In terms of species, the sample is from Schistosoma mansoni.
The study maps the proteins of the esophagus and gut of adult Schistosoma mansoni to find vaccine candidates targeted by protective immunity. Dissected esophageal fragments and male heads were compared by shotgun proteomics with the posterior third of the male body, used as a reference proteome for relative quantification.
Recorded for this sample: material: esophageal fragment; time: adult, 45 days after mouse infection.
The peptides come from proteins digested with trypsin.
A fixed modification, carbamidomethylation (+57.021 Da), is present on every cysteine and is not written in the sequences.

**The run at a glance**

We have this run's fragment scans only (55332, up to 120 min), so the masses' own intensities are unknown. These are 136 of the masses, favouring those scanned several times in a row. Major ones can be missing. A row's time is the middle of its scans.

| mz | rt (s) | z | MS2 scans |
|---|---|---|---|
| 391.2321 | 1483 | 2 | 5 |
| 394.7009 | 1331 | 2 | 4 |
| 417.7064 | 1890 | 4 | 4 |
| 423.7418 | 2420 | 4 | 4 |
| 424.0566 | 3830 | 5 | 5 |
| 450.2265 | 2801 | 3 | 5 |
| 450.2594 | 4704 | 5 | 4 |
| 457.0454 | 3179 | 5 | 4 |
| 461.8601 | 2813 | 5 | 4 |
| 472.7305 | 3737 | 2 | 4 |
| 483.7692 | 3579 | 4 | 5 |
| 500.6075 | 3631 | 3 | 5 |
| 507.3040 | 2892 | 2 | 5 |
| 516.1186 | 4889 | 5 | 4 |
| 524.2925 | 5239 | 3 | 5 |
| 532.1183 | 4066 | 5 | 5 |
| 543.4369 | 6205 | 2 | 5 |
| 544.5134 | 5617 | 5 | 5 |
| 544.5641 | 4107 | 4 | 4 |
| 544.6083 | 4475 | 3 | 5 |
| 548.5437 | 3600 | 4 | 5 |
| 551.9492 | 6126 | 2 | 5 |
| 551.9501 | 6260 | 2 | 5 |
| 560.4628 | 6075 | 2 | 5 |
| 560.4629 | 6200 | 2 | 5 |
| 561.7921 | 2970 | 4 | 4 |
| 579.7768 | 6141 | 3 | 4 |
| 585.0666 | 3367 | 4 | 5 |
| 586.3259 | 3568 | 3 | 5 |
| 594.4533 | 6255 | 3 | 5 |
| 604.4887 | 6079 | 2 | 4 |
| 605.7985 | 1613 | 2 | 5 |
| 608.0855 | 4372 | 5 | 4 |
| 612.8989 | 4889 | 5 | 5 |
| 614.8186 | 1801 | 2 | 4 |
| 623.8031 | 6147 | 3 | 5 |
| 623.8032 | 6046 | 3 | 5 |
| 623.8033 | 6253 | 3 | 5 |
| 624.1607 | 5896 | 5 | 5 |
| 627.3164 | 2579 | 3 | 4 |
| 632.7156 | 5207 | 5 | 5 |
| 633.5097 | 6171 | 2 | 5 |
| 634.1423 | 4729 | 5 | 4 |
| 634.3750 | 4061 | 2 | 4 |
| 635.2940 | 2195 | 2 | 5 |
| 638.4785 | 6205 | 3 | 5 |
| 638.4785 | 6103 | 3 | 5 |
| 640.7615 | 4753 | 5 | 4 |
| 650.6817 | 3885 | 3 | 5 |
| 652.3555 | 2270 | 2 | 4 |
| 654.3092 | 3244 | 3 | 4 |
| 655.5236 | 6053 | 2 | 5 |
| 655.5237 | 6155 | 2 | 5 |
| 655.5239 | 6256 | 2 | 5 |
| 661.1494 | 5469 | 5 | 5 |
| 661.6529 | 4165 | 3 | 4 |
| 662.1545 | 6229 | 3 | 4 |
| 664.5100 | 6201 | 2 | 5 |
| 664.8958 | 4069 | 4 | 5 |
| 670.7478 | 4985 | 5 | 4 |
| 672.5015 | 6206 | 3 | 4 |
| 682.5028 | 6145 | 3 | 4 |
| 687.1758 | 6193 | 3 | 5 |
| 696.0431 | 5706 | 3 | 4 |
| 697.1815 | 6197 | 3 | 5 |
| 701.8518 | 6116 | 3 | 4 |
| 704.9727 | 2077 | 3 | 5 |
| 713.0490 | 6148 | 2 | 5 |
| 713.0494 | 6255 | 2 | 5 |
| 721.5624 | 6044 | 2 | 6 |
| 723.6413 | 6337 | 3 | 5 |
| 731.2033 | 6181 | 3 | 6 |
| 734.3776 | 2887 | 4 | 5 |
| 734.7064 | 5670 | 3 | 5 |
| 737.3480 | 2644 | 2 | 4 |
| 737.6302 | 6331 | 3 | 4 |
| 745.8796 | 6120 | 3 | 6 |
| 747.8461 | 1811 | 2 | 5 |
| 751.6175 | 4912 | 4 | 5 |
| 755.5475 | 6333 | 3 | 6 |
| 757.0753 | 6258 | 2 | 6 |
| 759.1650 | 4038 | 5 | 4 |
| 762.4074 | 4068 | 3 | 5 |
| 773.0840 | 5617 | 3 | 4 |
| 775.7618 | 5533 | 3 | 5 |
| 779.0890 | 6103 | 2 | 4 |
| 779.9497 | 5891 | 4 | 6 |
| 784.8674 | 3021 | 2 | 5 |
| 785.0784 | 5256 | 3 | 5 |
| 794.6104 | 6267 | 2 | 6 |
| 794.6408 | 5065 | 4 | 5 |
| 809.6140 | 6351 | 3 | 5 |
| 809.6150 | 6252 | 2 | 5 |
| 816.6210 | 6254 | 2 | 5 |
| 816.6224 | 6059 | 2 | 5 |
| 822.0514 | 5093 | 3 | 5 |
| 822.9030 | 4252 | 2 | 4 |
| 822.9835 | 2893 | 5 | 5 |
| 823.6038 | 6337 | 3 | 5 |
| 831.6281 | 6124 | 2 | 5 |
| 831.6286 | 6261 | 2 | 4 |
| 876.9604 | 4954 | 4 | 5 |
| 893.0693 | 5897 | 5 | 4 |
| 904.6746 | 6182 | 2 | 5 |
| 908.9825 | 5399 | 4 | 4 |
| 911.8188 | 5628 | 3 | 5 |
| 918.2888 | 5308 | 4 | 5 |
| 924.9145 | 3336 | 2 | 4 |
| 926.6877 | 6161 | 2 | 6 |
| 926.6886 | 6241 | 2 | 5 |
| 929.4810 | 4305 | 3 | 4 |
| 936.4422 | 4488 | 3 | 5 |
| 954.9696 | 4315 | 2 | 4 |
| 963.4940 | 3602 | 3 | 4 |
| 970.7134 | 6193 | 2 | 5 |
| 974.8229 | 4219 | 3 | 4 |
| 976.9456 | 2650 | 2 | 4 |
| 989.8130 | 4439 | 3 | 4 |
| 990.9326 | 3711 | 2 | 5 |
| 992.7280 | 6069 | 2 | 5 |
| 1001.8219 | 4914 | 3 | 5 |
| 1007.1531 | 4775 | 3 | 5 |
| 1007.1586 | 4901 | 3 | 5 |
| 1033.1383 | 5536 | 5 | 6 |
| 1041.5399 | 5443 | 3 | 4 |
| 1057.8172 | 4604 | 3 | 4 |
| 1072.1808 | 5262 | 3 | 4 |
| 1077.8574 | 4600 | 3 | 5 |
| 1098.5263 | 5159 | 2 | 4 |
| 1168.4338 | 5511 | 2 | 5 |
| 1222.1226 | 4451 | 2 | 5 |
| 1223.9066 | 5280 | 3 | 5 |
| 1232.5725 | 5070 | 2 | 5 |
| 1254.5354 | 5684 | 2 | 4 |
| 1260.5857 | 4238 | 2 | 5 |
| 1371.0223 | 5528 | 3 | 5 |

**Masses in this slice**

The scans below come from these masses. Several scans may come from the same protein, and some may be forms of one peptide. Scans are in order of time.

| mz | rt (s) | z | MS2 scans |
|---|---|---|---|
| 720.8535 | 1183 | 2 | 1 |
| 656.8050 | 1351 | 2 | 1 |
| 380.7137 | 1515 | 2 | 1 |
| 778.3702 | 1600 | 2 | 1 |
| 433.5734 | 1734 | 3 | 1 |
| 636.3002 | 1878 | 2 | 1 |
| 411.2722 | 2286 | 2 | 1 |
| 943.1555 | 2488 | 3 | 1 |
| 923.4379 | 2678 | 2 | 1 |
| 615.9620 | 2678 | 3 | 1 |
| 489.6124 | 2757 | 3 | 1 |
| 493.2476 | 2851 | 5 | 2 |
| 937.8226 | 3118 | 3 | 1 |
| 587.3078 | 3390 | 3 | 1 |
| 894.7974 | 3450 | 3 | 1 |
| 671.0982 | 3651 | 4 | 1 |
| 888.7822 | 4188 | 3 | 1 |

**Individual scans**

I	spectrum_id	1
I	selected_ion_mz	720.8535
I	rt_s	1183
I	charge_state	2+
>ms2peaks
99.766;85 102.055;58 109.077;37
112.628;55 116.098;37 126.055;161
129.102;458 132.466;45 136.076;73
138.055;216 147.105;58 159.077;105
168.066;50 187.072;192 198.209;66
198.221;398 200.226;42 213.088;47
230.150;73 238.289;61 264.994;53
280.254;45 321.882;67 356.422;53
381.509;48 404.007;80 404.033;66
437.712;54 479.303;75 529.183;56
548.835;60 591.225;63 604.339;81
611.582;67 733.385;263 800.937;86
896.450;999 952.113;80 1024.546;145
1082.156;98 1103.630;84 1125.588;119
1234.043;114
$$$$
Peptide candidates:
#1 DAETKYEEATRK [secure, 99%]
From: Tropomyosin II isoform 16 (S5TM20)
Identified fragments:
| m/z | ion |
|---|---|
| 896.450 | y7 |
| 129.102 | y1-H2O |
| 733.385 | y6 |
| 187.072 | b2 |
| 1024.546 | y8 |
| 1125.588 | y9 |
| 159.077 | a2 |
| 604.339 | y5 |
| 136.076 | imm(Y) |
| 102.055 | imm(E) |

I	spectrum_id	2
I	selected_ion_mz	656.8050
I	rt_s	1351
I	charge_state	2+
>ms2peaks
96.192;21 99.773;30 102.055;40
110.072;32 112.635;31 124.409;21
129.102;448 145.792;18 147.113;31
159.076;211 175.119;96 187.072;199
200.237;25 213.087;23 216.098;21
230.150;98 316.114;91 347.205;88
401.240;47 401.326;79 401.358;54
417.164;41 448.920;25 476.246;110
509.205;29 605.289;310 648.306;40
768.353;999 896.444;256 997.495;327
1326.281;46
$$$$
Relative to scan 1, this peptide measures about 128.10 Da lighter. Recurring here: that scan's b2. Moved by the same mass: scan 1's y5 to 476.246 (y4 here), y6 to 605.289 (y5 here), y7 to 768.353 (y6 here), y8 to 896.444 (y7 here), y9 to 997.495 (y8 here).
Peptide candidates:
#1 DAETKYEEATR [secure, 99%]
From: Tropomyosin II isoform 16 (S5TM20)
Identified fragments:
| m/z | ion |
|---|---|
| 768.353 | y6 |
| 997.495 | y8 |
| 605.289 | y5 |
| 896.444 | y7 |
| 159.076 | a2 |
| 187.072 | b2 |
| 476.246 | y4 |
| 230.150 | int. TK |
| 175.119 | y1 |
| 316.114 | b3 |
| 347.205 | y3 |
| 417.164 | b4 |
| 102.055 | imm(E) |

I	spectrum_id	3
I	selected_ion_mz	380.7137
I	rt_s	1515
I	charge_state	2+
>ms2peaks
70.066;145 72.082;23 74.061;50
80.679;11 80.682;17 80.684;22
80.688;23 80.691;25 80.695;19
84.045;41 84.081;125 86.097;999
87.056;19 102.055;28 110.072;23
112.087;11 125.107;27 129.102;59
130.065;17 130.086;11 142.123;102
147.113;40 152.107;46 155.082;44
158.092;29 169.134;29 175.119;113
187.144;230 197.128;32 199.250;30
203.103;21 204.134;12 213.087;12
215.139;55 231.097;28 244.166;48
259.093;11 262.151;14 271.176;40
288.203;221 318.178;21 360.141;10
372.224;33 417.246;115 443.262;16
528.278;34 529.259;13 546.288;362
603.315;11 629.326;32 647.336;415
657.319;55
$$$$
Peptide candidates:
#1 TIDLNGK [probable, 95%]
From: Putative rab15, 13, 10, 1, 35, 5, and (A0A3Q0KV72)
Identified fragments:
| m/z | ion |
|---|---|
| 86.097 | imm(L/I) |
| 546.288 | y5 |
| 187.144 | a2 |
| 84.081 | imm(K-NH3) |
| 129.102 | y1-H2O |
| 215.139 | b2 |
| 74.061 | a1 |
| 147.113 | y1 |
| 528.278 | y5-H2O |
| 197.128 | b2-H2O |
| 318.178 | y3 |
| 87.056 | imm(N) |
| 529.259 | y5-NH3 |
| 204.134 | y2 |
| 130.086 | y1-NH3 |

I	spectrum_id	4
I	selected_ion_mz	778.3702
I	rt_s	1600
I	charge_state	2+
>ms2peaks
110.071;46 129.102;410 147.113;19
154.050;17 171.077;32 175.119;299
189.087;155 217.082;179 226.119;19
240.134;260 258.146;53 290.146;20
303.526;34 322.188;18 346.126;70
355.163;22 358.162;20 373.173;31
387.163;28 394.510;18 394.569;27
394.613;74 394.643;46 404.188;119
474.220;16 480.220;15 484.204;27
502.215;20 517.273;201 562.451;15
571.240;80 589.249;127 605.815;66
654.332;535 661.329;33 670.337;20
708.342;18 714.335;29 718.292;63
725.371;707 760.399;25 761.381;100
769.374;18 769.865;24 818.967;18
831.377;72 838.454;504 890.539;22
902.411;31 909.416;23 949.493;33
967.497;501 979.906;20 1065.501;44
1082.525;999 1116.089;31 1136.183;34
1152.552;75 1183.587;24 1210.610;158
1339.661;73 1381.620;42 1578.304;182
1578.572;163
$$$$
Peptide candidates:
#1 SEEKDELAHLNDR [secure, 99%]
From: LTD domain-containing protein (A0A5K4FFR4)
Identified fragments:
| m/z | ion |
|---|---|
| 1082.525 | y9 |
| 725.371 | y6 |
| 654.332 | y5 |
| 838.454 | y7 |
| 967.497 | y8 |
| 175.119 | y1 |
| 240.134 | int. EK-H2O |
| 517.273 | y4 |
| 217.082 | b2 |
| 1210.610 | y10 |
| 189.087 | a2 |
| 589.249 | b5 |
| 404.188 | y3 |
| 571.240 | b5-H2O |
| 1152.552 | b10 |
| 1339.661 | y11 |
| 831.377 | b7 |
| 346.126 | b3 |
| 605.815 | y10^2+ |
| 718.292 | b6 |
| 258.146 | int. EK |
| 110.071 | imm(H) |
| 1065.501 | y9-NH3 |
| 1381.620 | b12 |
| 661.329 | y11-H2O^2+ |
| 949.493 | y8-H2O |
| 373.173 | int. EKD |
| 902.411 | b8 |
| 387.163 | y3-NH3 |
| 769.865 | precursor-NH3^2+ |
| 355.163 | int. EKD-H2O |
| 358.162 | int. DEL |
| 670.337 | y11^2+ |
| 502.215 | int. EEKD |
| 290.146 | y2 |
| 322.188 | int. LAH |
| 769.374 | precursor-H2O^2+ |
| 708.342 | y6-NH3 |
| 474.220 | b4 |
| 480.220 | int. HLND |

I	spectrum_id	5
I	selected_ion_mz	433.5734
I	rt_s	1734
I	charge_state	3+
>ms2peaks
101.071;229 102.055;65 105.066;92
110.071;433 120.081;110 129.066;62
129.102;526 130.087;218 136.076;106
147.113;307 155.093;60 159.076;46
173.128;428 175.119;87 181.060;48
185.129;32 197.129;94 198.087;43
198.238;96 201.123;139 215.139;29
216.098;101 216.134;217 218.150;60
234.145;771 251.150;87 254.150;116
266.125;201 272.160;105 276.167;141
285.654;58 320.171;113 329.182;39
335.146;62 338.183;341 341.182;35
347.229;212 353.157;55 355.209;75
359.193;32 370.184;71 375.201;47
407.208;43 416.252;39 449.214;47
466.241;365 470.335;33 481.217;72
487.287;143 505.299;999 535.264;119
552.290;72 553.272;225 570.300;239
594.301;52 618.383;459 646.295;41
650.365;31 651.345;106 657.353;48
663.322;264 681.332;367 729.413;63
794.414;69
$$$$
Peptide candidates:
#1 SLHQSQLASLSK [secure, 99%]
From: Tropomyosin II isoform 16 (S5TM20)
Identified fragments:
| m/z | ion |
|---|---|
| 505.299 | y5 |
| 234.145 | y2 |
| 129.102 | y1-H2O |
| 618.383 | y6 |
| 110.071 | imm(H) |
| 173.128 | a2 |
| 681.332 | b6 |
| 466.241 | b4 |
| 338.183 | b3 |
| 147.113 | y1 |
| 663.322 | b6-H2O |
| 101.071 | imm(Q) |
| 553.272 | b5 |
| 130.087 | y1-NH3 |
| 216.134 | y2-H2O |
| 347.229 | y3 |
| 266.125 | int. HQ |
| 487.287 | y5-H2O |
| 201.123 | b2 |
| 535.264 | b5-H2O |
| 254.150 | int. LAS-H2O |
| 320.171 | b3-H2O |
| 272.160 | int. LAS |
| 216.098 | int. QS |
| 251.150 | int. LH |
| 481.217 | int. HQSQ |
| 794.414 | b7 |
| 729.413 | y7-NH3 |
| 335.146 | int. HQS-H2O |
| 353.157 | int. HQS |
| 449.214 | b4-NH3 |
| 159.076 | int. AS |
| 198.087 | int. QS-H2O |
| 416.252 | y4-H2O |
| 329.182 | int. SQL |
| 359.193 | int. ASLS |
| 185.129 | int. LA |

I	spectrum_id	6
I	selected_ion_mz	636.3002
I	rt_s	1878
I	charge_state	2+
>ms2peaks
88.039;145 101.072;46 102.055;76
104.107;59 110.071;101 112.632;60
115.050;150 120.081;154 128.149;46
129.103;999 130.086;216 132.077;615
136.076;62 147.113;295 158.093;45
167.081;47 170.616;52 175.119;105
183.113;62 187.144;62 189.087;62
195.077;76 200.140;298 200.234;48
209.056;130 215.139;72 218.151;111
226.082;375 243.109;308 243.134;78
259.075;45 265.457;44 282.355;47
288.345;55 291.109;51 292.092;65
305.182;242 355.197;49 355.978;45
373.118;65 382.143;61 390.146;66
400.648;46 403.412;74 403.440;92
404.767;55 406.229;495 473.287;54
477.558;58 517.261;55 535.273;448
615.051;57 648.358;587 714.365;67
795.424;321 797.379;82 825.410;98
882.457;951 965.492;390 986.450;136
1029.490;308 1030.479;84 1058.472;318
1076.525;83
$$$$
Peptide candidates:
#1 NQM[Oxidation]SFIETSAK [secure, 99%]
From: Putative rab15, 13, 10, 1, 35, 5, and (A0A3Q0KV72)
Identified fragments:
| m/z | ion |
|---|---|
| 129.103 | y1-H2O |
| 882.457 | y8 |
| 648.358 | y6 |
| 406.229 | y4 |
| 535.273 | y5 |
| 965.492 | y9-CH4SO |
| 226.082 | b2-NH3 |
| 795.424 | y7 |
| 243.109 | b2 |
| 1029.490 | y9 |
| 200.140 | y2-H2O |
| 147.113 | y1 |
| 305.182 | y3 |
| 130.086 | y1-NH3 |
| 120.081 | imm(F) |
| 218.151 | y2 |
| 243.134 | int. IE |
| 102.055 | imm(E) |
| 215.139 | int. IE-CO |
| 390.146 | b3 |
| 373.118 | b3-NH3 |
| 189.087 | int. TS |
| 382.143 | int. M[Oxidation]SF |
| 517.261 | y5-H2O |
| 101.072 | imm(Q) |

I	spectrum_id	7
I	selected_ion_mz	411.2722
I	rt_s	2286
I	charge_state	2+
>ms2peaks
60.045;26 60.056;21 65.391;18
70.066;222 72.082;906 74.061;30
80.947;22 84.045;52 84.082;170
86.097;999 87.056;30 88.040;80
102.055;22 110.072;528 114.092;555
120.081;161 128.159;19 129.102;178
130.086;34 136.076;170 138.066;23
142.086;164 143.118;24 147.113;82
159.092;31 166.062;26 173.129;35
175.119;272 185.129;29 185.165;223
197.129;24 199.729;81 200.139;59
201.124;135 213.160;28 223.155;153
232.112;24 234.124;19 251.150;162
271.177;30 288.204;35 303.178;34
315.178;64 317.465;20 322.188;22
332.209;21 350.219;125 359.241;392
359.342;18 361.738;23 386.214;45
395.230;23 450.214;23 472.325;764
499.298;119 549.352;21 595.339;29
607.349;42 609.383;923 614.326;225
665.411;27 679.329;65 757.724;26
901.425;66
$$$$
Peptide candidates:
#1 IVHALIR [favoured, 80%]
From: Nucleolar pre-ribosomal-associated protein 1 (A0A3Q0KQS6), if the peptide is right
Identified fragments:
| m/z | ion |
|---|---|
| 86.097 | imm(L/I) |
| 609.383 | y5 |
| 72.082 | imm(V) |
| 472.325 | y4 |
| 110.072 | imm(H) |
| 175.119 | y1 |
| 185.165 | a2 |
| 350.219 | b3 |
| 288.204 | y2 |
| 271.177 | y2-NH3 |
| 185.129 | int. AL |
| 213.160 | b2 |
| 322.188 | int. HAL |
| 332.209 | b3-H2O |

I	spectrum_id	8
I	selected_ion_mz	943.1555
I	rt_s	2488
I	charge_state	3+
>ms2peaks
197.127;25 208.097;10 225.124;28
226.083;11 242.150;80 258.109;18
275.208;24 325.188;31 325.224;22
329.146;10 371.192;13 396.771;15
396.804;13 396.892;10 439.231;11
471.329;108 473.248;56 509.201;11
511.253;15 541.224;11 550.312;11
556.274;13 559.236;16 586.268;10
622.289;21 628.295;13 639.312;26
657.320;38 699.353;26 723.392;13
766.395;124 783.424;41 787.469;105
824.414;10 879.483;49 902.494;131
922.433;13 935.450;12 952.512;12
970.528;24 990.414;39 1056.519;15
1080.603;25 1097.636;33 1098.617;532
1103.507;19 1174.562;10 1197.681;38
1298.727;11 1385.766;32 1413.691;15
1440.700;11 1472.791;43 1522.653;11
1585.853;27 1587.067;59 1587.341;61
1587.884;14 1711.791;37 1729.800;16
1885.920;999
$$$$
Peptide candidates:
#1 IQENATPVQNM[Oxidation]LSSTVPVN[Deamidated]STQPVKK [favoured, 75%]
#2 IQENATP[Oxidation]VQNMLSSTVPVN[Deamidated]STQPVKK [outside chance, 20%]
The doubt is over which residue is modified.
From: Putative rab15, 13, 10, 1, 35, 5, and (A0A3Q0KV72)
Identified fragments, taking the likeliest candidate:
| m/z | ion |
|---|---|
| 1098.617 | y10 |
| 902.494 | y8 |
| 471.329 | y4 |
| 787.469 | y7 |
| 242.150 | b2 |
| 1472.791 | y14 |
| 657.320 | b6 |
| 1197.681 | y11 |
| 1385.766 | y13 |
| 325.188 | int. PVQ |
| 225.124 | b2-NH3 |
| 699.353 | int. PVQNM[Oxidation]L |
| 639.312 | b6-H2O |
| 1080.603 | y10-H2O |
| 275.208 | y2 |
| 325.224 | int. PVK |
| 371.192 | b3 |
| 628.295 | int. PVN[Deamidated]STQ |
| 556.274 | b5 |
| 1298.727 | y12 |
| 439.231 | int. PVQN |
| 586.268 | int. PVQNM[Oxidation] |

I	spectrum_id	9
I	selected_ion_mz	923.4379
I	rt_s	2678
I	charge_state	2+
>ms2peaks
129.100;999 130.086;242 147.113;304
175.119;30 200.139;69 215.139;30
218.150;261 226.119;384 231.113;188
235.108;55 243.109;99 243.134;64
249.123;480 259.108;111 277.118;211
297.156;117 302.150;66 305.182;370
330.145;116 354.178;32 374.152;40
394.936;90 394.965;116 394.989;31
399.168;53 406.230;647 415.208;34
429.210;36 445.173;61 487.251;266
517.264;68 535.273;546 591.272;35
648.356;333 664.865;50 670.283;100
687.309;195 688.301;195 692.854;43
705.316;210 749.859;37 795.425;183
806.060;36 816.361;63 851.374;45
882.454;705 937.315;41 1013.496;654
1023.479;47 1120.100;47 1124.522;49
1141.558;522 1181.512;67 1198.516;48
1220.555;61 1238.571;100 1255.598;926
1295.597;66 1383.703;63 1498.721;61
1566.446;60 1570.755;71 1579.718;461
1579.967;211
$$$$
Relative to scan 6, the neutral mass is about 574.28 Da heavier. Shared peaks include that scan's y1, y2, y3, y4, y5, y6, y7 and y8.
Peptide candidates:
#1 EFADKNQMSFIETSAK [secure, 99%]
From: Putative rab15, 13, 10, 1, 35, 5, and (A0A3Q0KV72)
Identified fragments:
| m/z | ion |
|---|---|
| 1255.598 | y11 |
| 882.454 | y8 |
| 1013.496 | y9 |
| 406.230 | y4 |
| 535.273 | y5 |
| 1141.558 | y10 |
| 249.123 | a2 |
| 305.182 | y3 |
| 648.356 | y6 |
| 147.113 | y1 |
| 218.150 | y2 |
| 130.086 | y1-NH3 |
| 277.118 | b2 |
| 705.316 | b6 |
| 687.309 | b6-H2O |
| 688.301 | b6-NH3 |
| 795.425 | y7 |
| 330.145 | b3-H2O |
| 259.108 | b2-H2O |
| 1238.571 | y11-NH3 |
| 243.109 | int. NQ |
| 200.139 | y2-H2O |
| 517.264 | y5-H2O |
| 243.134 | int. IE |
| 1383.703 | y12 |
| 1498.721 | y13 |
| 445.173 | b4-H2O |
| 235.108 | int. SF |
| 1124.522 | y10-NH3 |
| 1198.516 | b10 |
| 374.152 | int. NQM |
| 749.859 | y13^2+ |
| 429.210 | int. ADKN |
| 591.272 | b5 |
| 215.139 | int. IE-CO |

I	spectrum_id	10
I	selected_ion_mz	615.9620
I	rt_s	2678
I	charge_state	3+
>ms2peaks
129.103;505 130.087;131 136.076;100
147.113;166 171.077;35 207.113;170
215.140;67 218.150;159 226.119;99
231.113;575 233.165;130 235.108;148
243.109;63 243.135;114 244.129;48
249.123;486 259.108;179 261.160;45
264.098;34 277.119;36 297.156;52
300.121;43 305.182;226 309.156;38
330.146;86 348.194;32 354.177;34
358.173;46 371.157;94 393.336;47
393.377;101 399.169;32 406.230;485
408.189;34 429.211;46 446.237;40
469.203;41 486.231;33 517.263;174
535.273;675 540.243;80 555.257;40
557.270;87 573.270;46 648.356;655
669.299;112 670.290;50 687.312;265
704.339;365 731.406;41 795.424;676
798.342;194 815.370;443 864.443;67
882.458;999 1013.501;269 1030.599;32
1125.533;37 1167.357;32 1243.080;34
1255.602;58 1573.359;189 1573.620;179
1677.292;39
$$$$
Same neutral mass as scan 9, in a different charge state and at about the same time. Recurring here: that scan's y3, y4, y5, y6, y7, y8, y9 and y11.
Peptide candidates:
#1 EFADKNQMSFIETSAK [secure, 99%]
From: Putative rab15, 13, 10, 1, 35, 5, and (A0A3Q0KV72)
Identified fragments:
| m/z | ion |
|---|---|
| 882.458 | y8 |
| 795.424 | y7 |
| 535.273 | y5 |
| 648.356 | y6 |
| 129.103 | y1-H2O |
| 249.123 | a2 |
| 406.230 | y4 |
| 815.370 | b7-H2O |
| 1013.501 | y9 |
| 687.312 | b6-H2O |
| 305.182 | y3 |
| 259.108 | b2-H2O |
| 517.263 | y5-H2O |
| 207.113 | int. SF-CO |
| 147.113 | y1 |
| 218.150 | y2 |
| 235.108 | int. SF |
| 130.087 | y1-NH3 |
| 233.165 | int. FI-CO |
| 243.135 | int. IE |
| 330.146 | b3-H2O |
| 864.443 | y8-H2O |
| 215.140 | int. IE-CO |
| 243.109 | int. NQ |
| 1255.602 | y11 |
| 244.129 | int. DK |
| 573.270 | b5-H2O |
| 358.173 | int. DKN |
| 429.211 | int. ADKN |
| 261.160 | int. FI |
| 277.119 | b2 |
| 408.189 | b7-H2O^2+ |
| 486.231 | int. DKNQ |
| 348.194 | int. SFI |

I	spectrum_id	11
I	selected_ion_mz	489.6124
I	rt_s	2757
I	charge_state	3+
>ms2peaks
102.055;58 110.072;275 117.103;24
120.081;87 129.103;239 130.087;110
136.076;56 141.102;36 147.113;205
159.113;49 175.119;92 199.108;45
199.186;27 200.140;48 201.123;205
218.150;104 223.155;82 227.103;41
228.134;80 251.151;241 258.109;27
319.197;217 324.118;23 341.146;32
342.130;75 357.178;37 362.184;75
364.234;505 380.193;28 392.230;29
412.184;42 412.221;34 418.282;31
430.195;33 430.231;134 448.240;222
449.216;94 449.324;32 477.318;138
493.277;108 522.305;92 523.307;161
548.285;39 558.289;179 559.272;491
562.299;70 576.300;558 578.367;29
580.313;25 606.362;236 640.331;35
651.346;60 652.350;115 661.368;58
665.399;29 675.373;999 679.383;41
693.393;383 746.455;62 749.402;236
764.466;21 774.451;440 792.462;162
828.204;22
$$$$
Peptide candidates:
#1 ILHLESVVQETAK [secure, 99%]
From: Tropomyosin II isoform 16 (S5TM20)
Identified fragments:
| m/z | ion |
|---|---|
| 675.373 | y6 |
| 576.300 | y5 |
| 364.234 | b3 |
| 559.272 | y5-NH3 |
| 693.393 | b6 |
| 110.072 | imm(H) |
| 251.151 | int. LH |
| 129.103 | y1-H2O |
| 606.362 | b5 |
| 448.240 | y4 |
| 319.197 | y3 |
| 201.123 | y2-NH3 |
| 147.113 | y1 |
| 558.289 | y5-H2O |
| 792.462 | b7 |
| 477.318 | b4 |
| 430.231 | y4-H2O |
| 652.350 | b12-NH3^2+ |
| 130.087 | y1-NH3 |
| 493.277 | int. LHLE |
| 218.150 | y2 |
| 223.155 | int. LH-CO |
| 228.134 | int. VQ |
| 362.184 | int. HLE-H2O |
| 102.055 | imm(E) |
| 200.140 | y2-H2O |
| 357.178 | int. VQE |
| 430.195 | int. QETA |
| 449.324 | a4 |
| 665.399 | a6 |
| 578.367 | a5 |
| 380.193 | int. HLE |
| 258.109 | int. QE |
| 764.466 | a7 |

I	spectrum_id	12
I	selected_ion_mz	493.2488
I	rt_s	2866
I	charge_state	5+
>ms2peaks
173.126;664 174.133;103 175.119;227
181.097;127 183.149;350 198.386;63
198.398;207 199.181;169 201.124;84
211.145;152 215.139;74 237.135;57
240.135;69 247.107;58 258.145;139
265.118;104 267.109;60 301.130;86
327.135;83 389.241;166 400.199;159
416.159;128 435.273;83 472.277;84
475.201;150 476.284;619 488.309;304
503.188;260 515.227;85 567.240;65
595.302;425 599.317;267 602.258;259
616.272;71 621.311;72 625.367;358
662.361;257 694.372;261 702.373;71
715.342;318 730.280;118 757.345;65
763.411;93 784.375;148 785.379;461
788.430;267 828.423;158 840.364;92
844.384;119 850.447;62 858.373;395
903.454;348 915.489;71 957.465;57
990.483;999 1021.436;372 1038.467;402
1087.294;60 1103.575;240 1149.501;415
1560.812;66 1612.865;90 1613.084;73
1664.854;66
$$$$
Peptide candidates:
#1 YKQDHDAYQPLLSDYHVLEK [probable, 90%]
From: LTD domain-containing protein (A0A5K4FFR4)
Identified fragments:
| m/z | ion |
|---|---|
| 990.483 | y8 |
| 1149.501 | b9 |
| 858.373 | b7 |
| 1021.436 | b8 |
| 625.367 | y5 |
| 903.454 | y7 |
| 488.309 | y4 |
| 788.430 | y6 |
| 503.188 | int. SDYH |
| 1103.575 | y9 |
| 389.241 | y3 |
| 400.199 | int. YHV |
| 258.145 | y2-H2O |
| 416.159 | int. DYH |
| 840.364 | b7-H2O |
| 515.227 | int. DYHV |

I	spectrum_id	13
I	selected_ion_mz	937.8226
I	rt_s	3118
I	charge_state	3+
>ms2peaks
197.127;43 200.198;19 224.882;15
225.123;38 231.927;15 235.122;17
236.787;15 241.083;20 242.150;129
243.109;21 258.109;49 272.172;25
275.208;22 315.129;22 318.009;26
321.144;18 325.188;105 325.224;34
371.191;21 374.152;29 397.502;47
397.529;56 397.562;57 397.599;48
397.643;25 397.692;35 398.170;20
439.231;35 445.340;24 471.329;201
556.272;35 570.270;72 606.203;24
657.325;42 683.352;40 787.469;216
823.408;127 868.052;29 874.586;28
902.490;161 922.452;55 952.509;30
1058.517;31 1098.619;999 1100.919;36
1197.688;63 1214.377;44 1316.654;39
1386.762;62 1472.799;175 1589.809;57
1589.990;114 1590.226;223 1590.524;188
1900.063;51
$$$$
Peptide candidates:
#1 IQENATPVQNMLSSTVPVN[Deamidated]STQPVKK [probable, 90%]
From: Putative rab15, 13, 10, 1, 35, 5, and (A0A3Q0KV72)
Identified fragments:
| m/z | ion |
|---|---|
| 1098.619 | y10 |
| 787.469 | y7 |
| 471.329 | y4 |
| 1472.799 | y14 |
| 902.490 | y8 |
| 242.150 | b2 |
| 325.188 | int. PVQ |
| 570.270 | int. PVQNM |
| 1197.688 | y11 |
| 258.109 | int. QE |
| 197.127 | int. PV |
| 657.325 | b6 |
| 683.352 | int. PVQNML |
| 225.123 | b2-NH3 |
| 439.231 | int. PVQN |
| 556.272 | b5 |
| 325.224 | int. PVK |
| 374.152 | int. QNM |
| 275.208 | y2 |
| 315.129 | int. ENA |
| 371.191 | b3 |
| 243.109 | int. QN |

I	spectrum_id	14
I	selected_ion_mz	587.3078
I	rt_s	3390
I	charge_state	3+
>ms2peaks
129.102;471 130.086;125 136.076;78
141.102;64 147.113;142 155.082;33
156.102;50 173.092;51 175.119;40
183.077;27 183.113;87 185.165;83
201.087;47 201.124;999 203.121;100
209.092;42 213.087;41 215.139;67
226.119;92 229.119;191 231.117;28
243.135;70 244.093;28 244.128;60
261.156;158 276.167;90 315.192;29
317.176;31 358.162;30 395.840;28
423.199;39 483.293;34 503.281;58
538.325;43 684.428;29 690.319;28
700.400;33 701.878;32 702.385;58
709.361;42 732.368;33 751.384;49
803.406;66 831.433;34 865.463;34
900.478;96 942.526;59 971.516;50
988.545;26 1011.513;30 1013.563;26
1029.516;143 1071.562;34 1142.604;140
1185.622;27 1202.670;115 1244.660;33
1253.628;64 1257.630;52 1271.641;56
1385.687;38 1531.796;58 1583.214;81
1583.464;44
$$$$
Peptide candidates:
#1 DLEAETLLRTDLENK [secure, 99%]
From: LTD domain-containing protein (A0A5K4FFR4)
Identified fragments:
| m/z | ion |
|---|---|
| 201.124 | a2 |
| 129.102 | y1-H2O |
| 229.119 | b2 |
| 261.156 | y2 |
| 147.113 | y1 |
| 1142.604 | b10 |
| 130.086 | y1-NH3 |
| 1202.670 | y10 |
| 243.135 | int. LE |
| 215.139 | int. TL |
| 244.128 | y2-NH3 |
| 1531.796 | y13 |
| 503.281 | y4 |
| 1257.630 | b11 |
| 173.092 | int. EA-CO |
| 971.516 | y8-NH3 |
| 201.087 | int. EA |
| 701.878 | y12^2+ |
| 358.162 | b3 |
| 244.093 | int. EN |
| 183.077 | int. EA-H2O |
| 988.545 | y8 |

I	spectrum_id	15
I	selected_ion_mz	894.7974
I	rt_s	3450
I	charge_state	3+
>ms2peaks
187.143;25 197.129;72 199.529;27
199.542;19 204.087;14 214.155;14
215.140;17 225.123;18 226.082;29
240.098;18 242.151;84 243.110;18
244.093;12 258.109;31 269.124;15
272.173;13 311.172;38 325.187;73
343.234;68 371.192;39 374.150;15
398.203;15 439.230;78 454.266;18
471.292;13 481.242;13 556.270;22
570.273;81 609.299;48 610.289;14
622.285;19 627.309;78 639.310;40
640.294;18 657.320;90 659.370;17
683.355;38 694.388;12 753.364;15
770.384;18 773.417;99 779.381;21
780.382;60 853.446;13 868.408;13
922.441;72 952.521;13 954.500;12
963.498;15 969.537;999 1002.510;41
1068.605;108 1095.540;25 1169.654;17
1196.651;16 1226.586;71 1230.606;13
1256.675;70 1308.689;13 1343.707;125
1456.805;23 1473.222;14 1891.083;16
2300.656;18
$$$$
Relative to scan 13, this peptide measures about 129.08 Da lighter. Shared peaks include scan 13's b2, b3, b5 and b6. Shifted by that mass: scan 13's y8 to 773.417 (y7 here), y10 to 969.537 (y9 here), y11 to 1068.605 (y10 here), y14 to 1343.707 (y13 here).
Peptide candidates:
#1 IQENATPVQNMLSSTVPVNSTQPVK [secure, 99%]
From: Putative rab15, 13, 10, 1, 35, 5, and (A0A3Q0KV72)
Identified fragments:
| m/z | ion |
|---|---|
| 969.537 | y9 |
| 1343.707 | y13 |
| 1068.605 | y10 |
| 773.417 | y7 |
| 657.320 | b6 |
| 242.151 | b2 |
| 570.273 | int. PVQNM |
| 439.230 | int. PVQN |
| 627.309 | int. PVNSTQ |
| 325.187 | int. PVQ |
| 197.129 | int. PV |
| 1226.586 | b11 |
| 1256.675 | y12 |
| 343.234 | y3 |
| 639.310 | b6-H2O |
| 371.192 | b3 |
| 683.355 | int. PVQNML |
| 311.172 | int. PVN |
| 258.109 | int. QE |
| 226.082 | int. EN-H2O |
| 1095.540 | b10 |
| 1456.805 | y14 |
| 556.270 | b5 |
| 225.123 | b2-NH3 |
| 640.294 | b6-NH3 |
| 454.266 | y4-NH3 |
| 240.098 | int. QE-H2O |
| 243.110 | int. QN |
| 1169.654 | y11 |
| 659.370 | y6 |
| 374.150 | int. QNM |
| 963.498 | b9-H2O |
| 398.203 | int. PVNS |
| 214.155 | a2 |
| 952.521 | y9-NH3 |
| 471.292 | y4 |
| 853.446 | b8 |
| 244.093 | int. EN |

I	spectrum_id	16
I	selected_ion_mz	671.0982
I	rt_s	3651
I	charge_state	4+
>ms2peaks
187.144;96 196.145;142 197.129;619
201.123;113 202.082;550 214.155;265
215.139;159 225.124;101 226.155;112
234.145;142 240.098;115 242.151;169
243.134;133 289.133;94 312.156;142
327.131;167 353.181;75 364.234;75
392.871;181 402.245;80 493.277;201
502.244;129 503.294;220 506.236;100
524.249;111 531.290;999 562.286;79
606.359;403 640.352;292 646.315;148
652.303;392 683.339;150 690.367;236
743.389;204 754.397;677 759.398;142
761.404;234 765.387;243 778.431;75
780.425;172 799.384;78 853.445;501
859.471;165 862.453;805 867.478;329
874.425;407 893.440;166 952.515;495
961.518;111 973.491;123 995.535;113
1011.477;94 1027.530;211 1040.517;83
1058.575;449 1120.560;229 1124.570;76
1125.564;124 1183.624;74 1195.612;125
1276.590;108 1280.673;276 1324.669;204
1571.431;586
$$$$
Peptide candidates:
#1 QIELCKLEETLEAEQLNHTNLR [probable, 90%]
From: Tropomyosin II isoform 16 (S5TM20)
Identified fragments:
| m/z | ion |
|---|---|
| 754.397 | y6 |
| 867.478 | y7 |
| 640.352 | y5 |
| 214.155 | a2 |
| 503.294 | y4 |
| 1324.669 | y11 |
| 242.151 | b2 |
| 1195.612 | y10 |
| 1125.564 | b9-H2O |
| 995.535 | y8 |
| 225.124 | b2-NH3 |
| 402.245 | y3 |
| 1124.570 | y9 |
| 353.181 | b3-H2O |
Probable second peptide in the scan: DHASIQIQFVDLDPTTGR, 3+, precursor 671.67. Ions: b5 524.249, y5 531.290, y6 646.315, b6 652.303, y7 759.398, b7 765.387, y8 874.425, b8 893.440, y9 973.491, b9 1040.517, y10 1120.560

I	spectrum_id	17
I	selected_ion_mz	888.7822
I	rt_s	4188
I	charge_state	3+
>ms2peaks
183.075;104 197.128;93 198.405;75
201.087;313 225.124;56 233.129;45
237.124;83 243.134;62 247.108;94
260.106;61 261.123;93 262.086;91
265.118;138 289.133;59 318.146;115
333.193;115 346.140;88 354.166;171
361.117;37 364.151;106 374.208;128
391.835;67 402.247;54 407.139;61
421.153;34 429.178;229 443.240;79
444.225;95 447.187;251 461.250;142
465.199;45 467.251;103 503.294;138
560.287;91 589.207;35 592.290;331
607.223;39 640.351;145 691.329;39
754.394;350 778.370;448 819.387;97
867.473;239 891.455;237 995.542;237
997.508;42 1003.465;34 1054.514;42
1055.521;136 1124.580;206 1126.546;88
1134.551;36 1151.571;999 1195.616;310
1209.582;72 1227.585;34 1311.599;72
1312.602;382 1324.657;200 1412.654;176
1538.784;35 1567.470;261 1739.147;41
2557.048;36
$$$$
Against scan 16, this peptide measures about 17.04 Da lighter. The peaks in common include that scan's y4, y5, y6, y7, y8, y9, y10 and y11.
Peptide candidates:
#1 [Gln->pyro-Glu]-QIELCKLEETLEAEQLNHTNLR [secure, 99%]
From: Tropomyosin II isoform 16 (S5TM20)
Identified fragments:
| m/z | ion |
|---|---|
| 754.394 | y6 |
| 1195.616 | y10 |
| 867.473 | y7 |
| 995.542 | y8 |
| 1124.580 | y9 |
| 1324.657 | y11 |
| 354.166 | b3 |
| 640.351 | y5 |
| 503.294 | y4 |
| 467.251 | b4 |
| 197.128 | a2 |
| 1126.546 | b9 |
| 1209.582 | b10-H2O |
| 225.124 | b2 |
| 402.247 | y3 |
| 997.508 | b8 |
| 1538.784 | y13 |
| 1227.585 | b10 |
Probable second peptide in the scan: EAYTCPYLWMQWK, 2+, precursor 888.40. Ions: b2 201.087, y2 333.193, b3 364.151, y3 461.250, b4 465.199, y4 592.290, y5 778.370, y6 891.455, y7 1054.514, y8 1151.571, y9 1311.599, y10 1412.654

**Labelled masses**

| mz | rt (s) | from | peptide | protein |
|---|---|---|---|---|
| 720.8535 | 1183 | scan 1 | DAETKYEEATRK | Tropomyosin II isoform 16 (S5TM20) |
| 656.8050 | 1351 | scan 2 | DAETKYEEATR | Tropomyosin II isoform 16 (S5TM20) |
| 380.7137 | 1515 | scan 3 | TIDLNGK | Putative rab15, 13, 10, 1, 35, 5, and (A0A3Q0KV72) |
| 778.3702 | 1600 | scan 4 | SEEKDELAHLNDR | LTD domain-containing protein (A0A5K4FFR4) |
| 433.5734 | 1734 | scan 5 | SLHQSQLASLSK | Tropomyosin II isoform 16 (S5TM20) |
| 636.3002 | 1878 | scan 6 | NQM[Oxidation]SFIETSAK | Putative rab15, 13, 10, 1, 35, 5, and (A0A3Q0KV72) |
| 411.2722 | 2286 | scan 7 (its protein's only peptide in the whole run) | IVHALIR (uncertain) | Nucleolar pre-ribosomal-associated protein 1 (A0A3Q0KQS6), if the peptide is right (rests on one peptide) |
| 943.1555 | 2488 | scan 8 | IQENATPVQNM[Oxidation]LSSTVPVN[Deamidated]STQPVKK (site uncertain) | Putative rab15, 13, 10, 1, 35, 5, and (A0A3Q0KV72) |
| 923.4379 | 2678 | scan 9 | EFADKNQMSFIETSAK | Putative rab15, 13, 10, 1, 35, 5, and (A0A3Q0KV72) |
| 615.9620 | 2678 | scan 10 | EFADKNQMSFIETSAK | Putative rab15, 13, 10, 1, 35, 5, and (A0A3Q0KV72) |
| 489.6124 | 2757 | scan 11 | ILHLESVVQETAK | Tropomyosin II isoform 16 (S5TM20) |
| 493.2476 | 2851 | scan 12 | YKQDHDAYQPLLSDYHVLEK | LTD domain-containing protein (A0A5K4FFR4) |
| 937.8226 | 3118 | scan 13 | IQENATPVQNMLSSTVPVN[Deamidated]STQPVKK | Putative rab15, 13, 10, 1, 35, 5, and (A0A3Q0KV72) |
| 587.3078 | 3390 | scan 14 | DLEAETLLRTDLENK | LTD domain-containing protein (A0A5K4FFR4) |
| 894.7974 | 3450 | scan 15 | IQENATPVQNMLSSTVPVNSTQPVK | Putative rab15, 13, 10, 1, 35, 5, and (A0A3Q0KV72) |
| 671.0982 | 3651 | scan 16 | QIELCKLEETLEAEQLNHTNLR | Tropomyosin II isoform 16 (S5TM20) |
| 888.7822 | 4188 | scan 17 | [Gln->pyro-Glu]-QIELCKLEETLEAEQLNHTNLR | Tropomyosin II isoform 16 (S5TM20) |

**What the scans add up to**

- Scans 1, 2, 5, 11, 16 and 17: 5 peptides of Tropomyosin II isoform 16 (S5TM20). These scans cover residues 89-101, 105-116, 167-178 and 198-219 of its 232 residues.
- Scans 3, 6, 8, 9, 10, 13 and 15: 5 peptides of Putative rab15, 13, 10, 1, 35, 5, and (A0A3Q0KV72). These scans cover residues 49-55, 138-153 and 169-194 of its 199 residues.
- Scans 4, 12 and 14: 3 peptides of LTD domain-containing protein (A0A5K4FFR4). These scans cover residues 59-71, 174-193 and 201-215 of its 593 residues.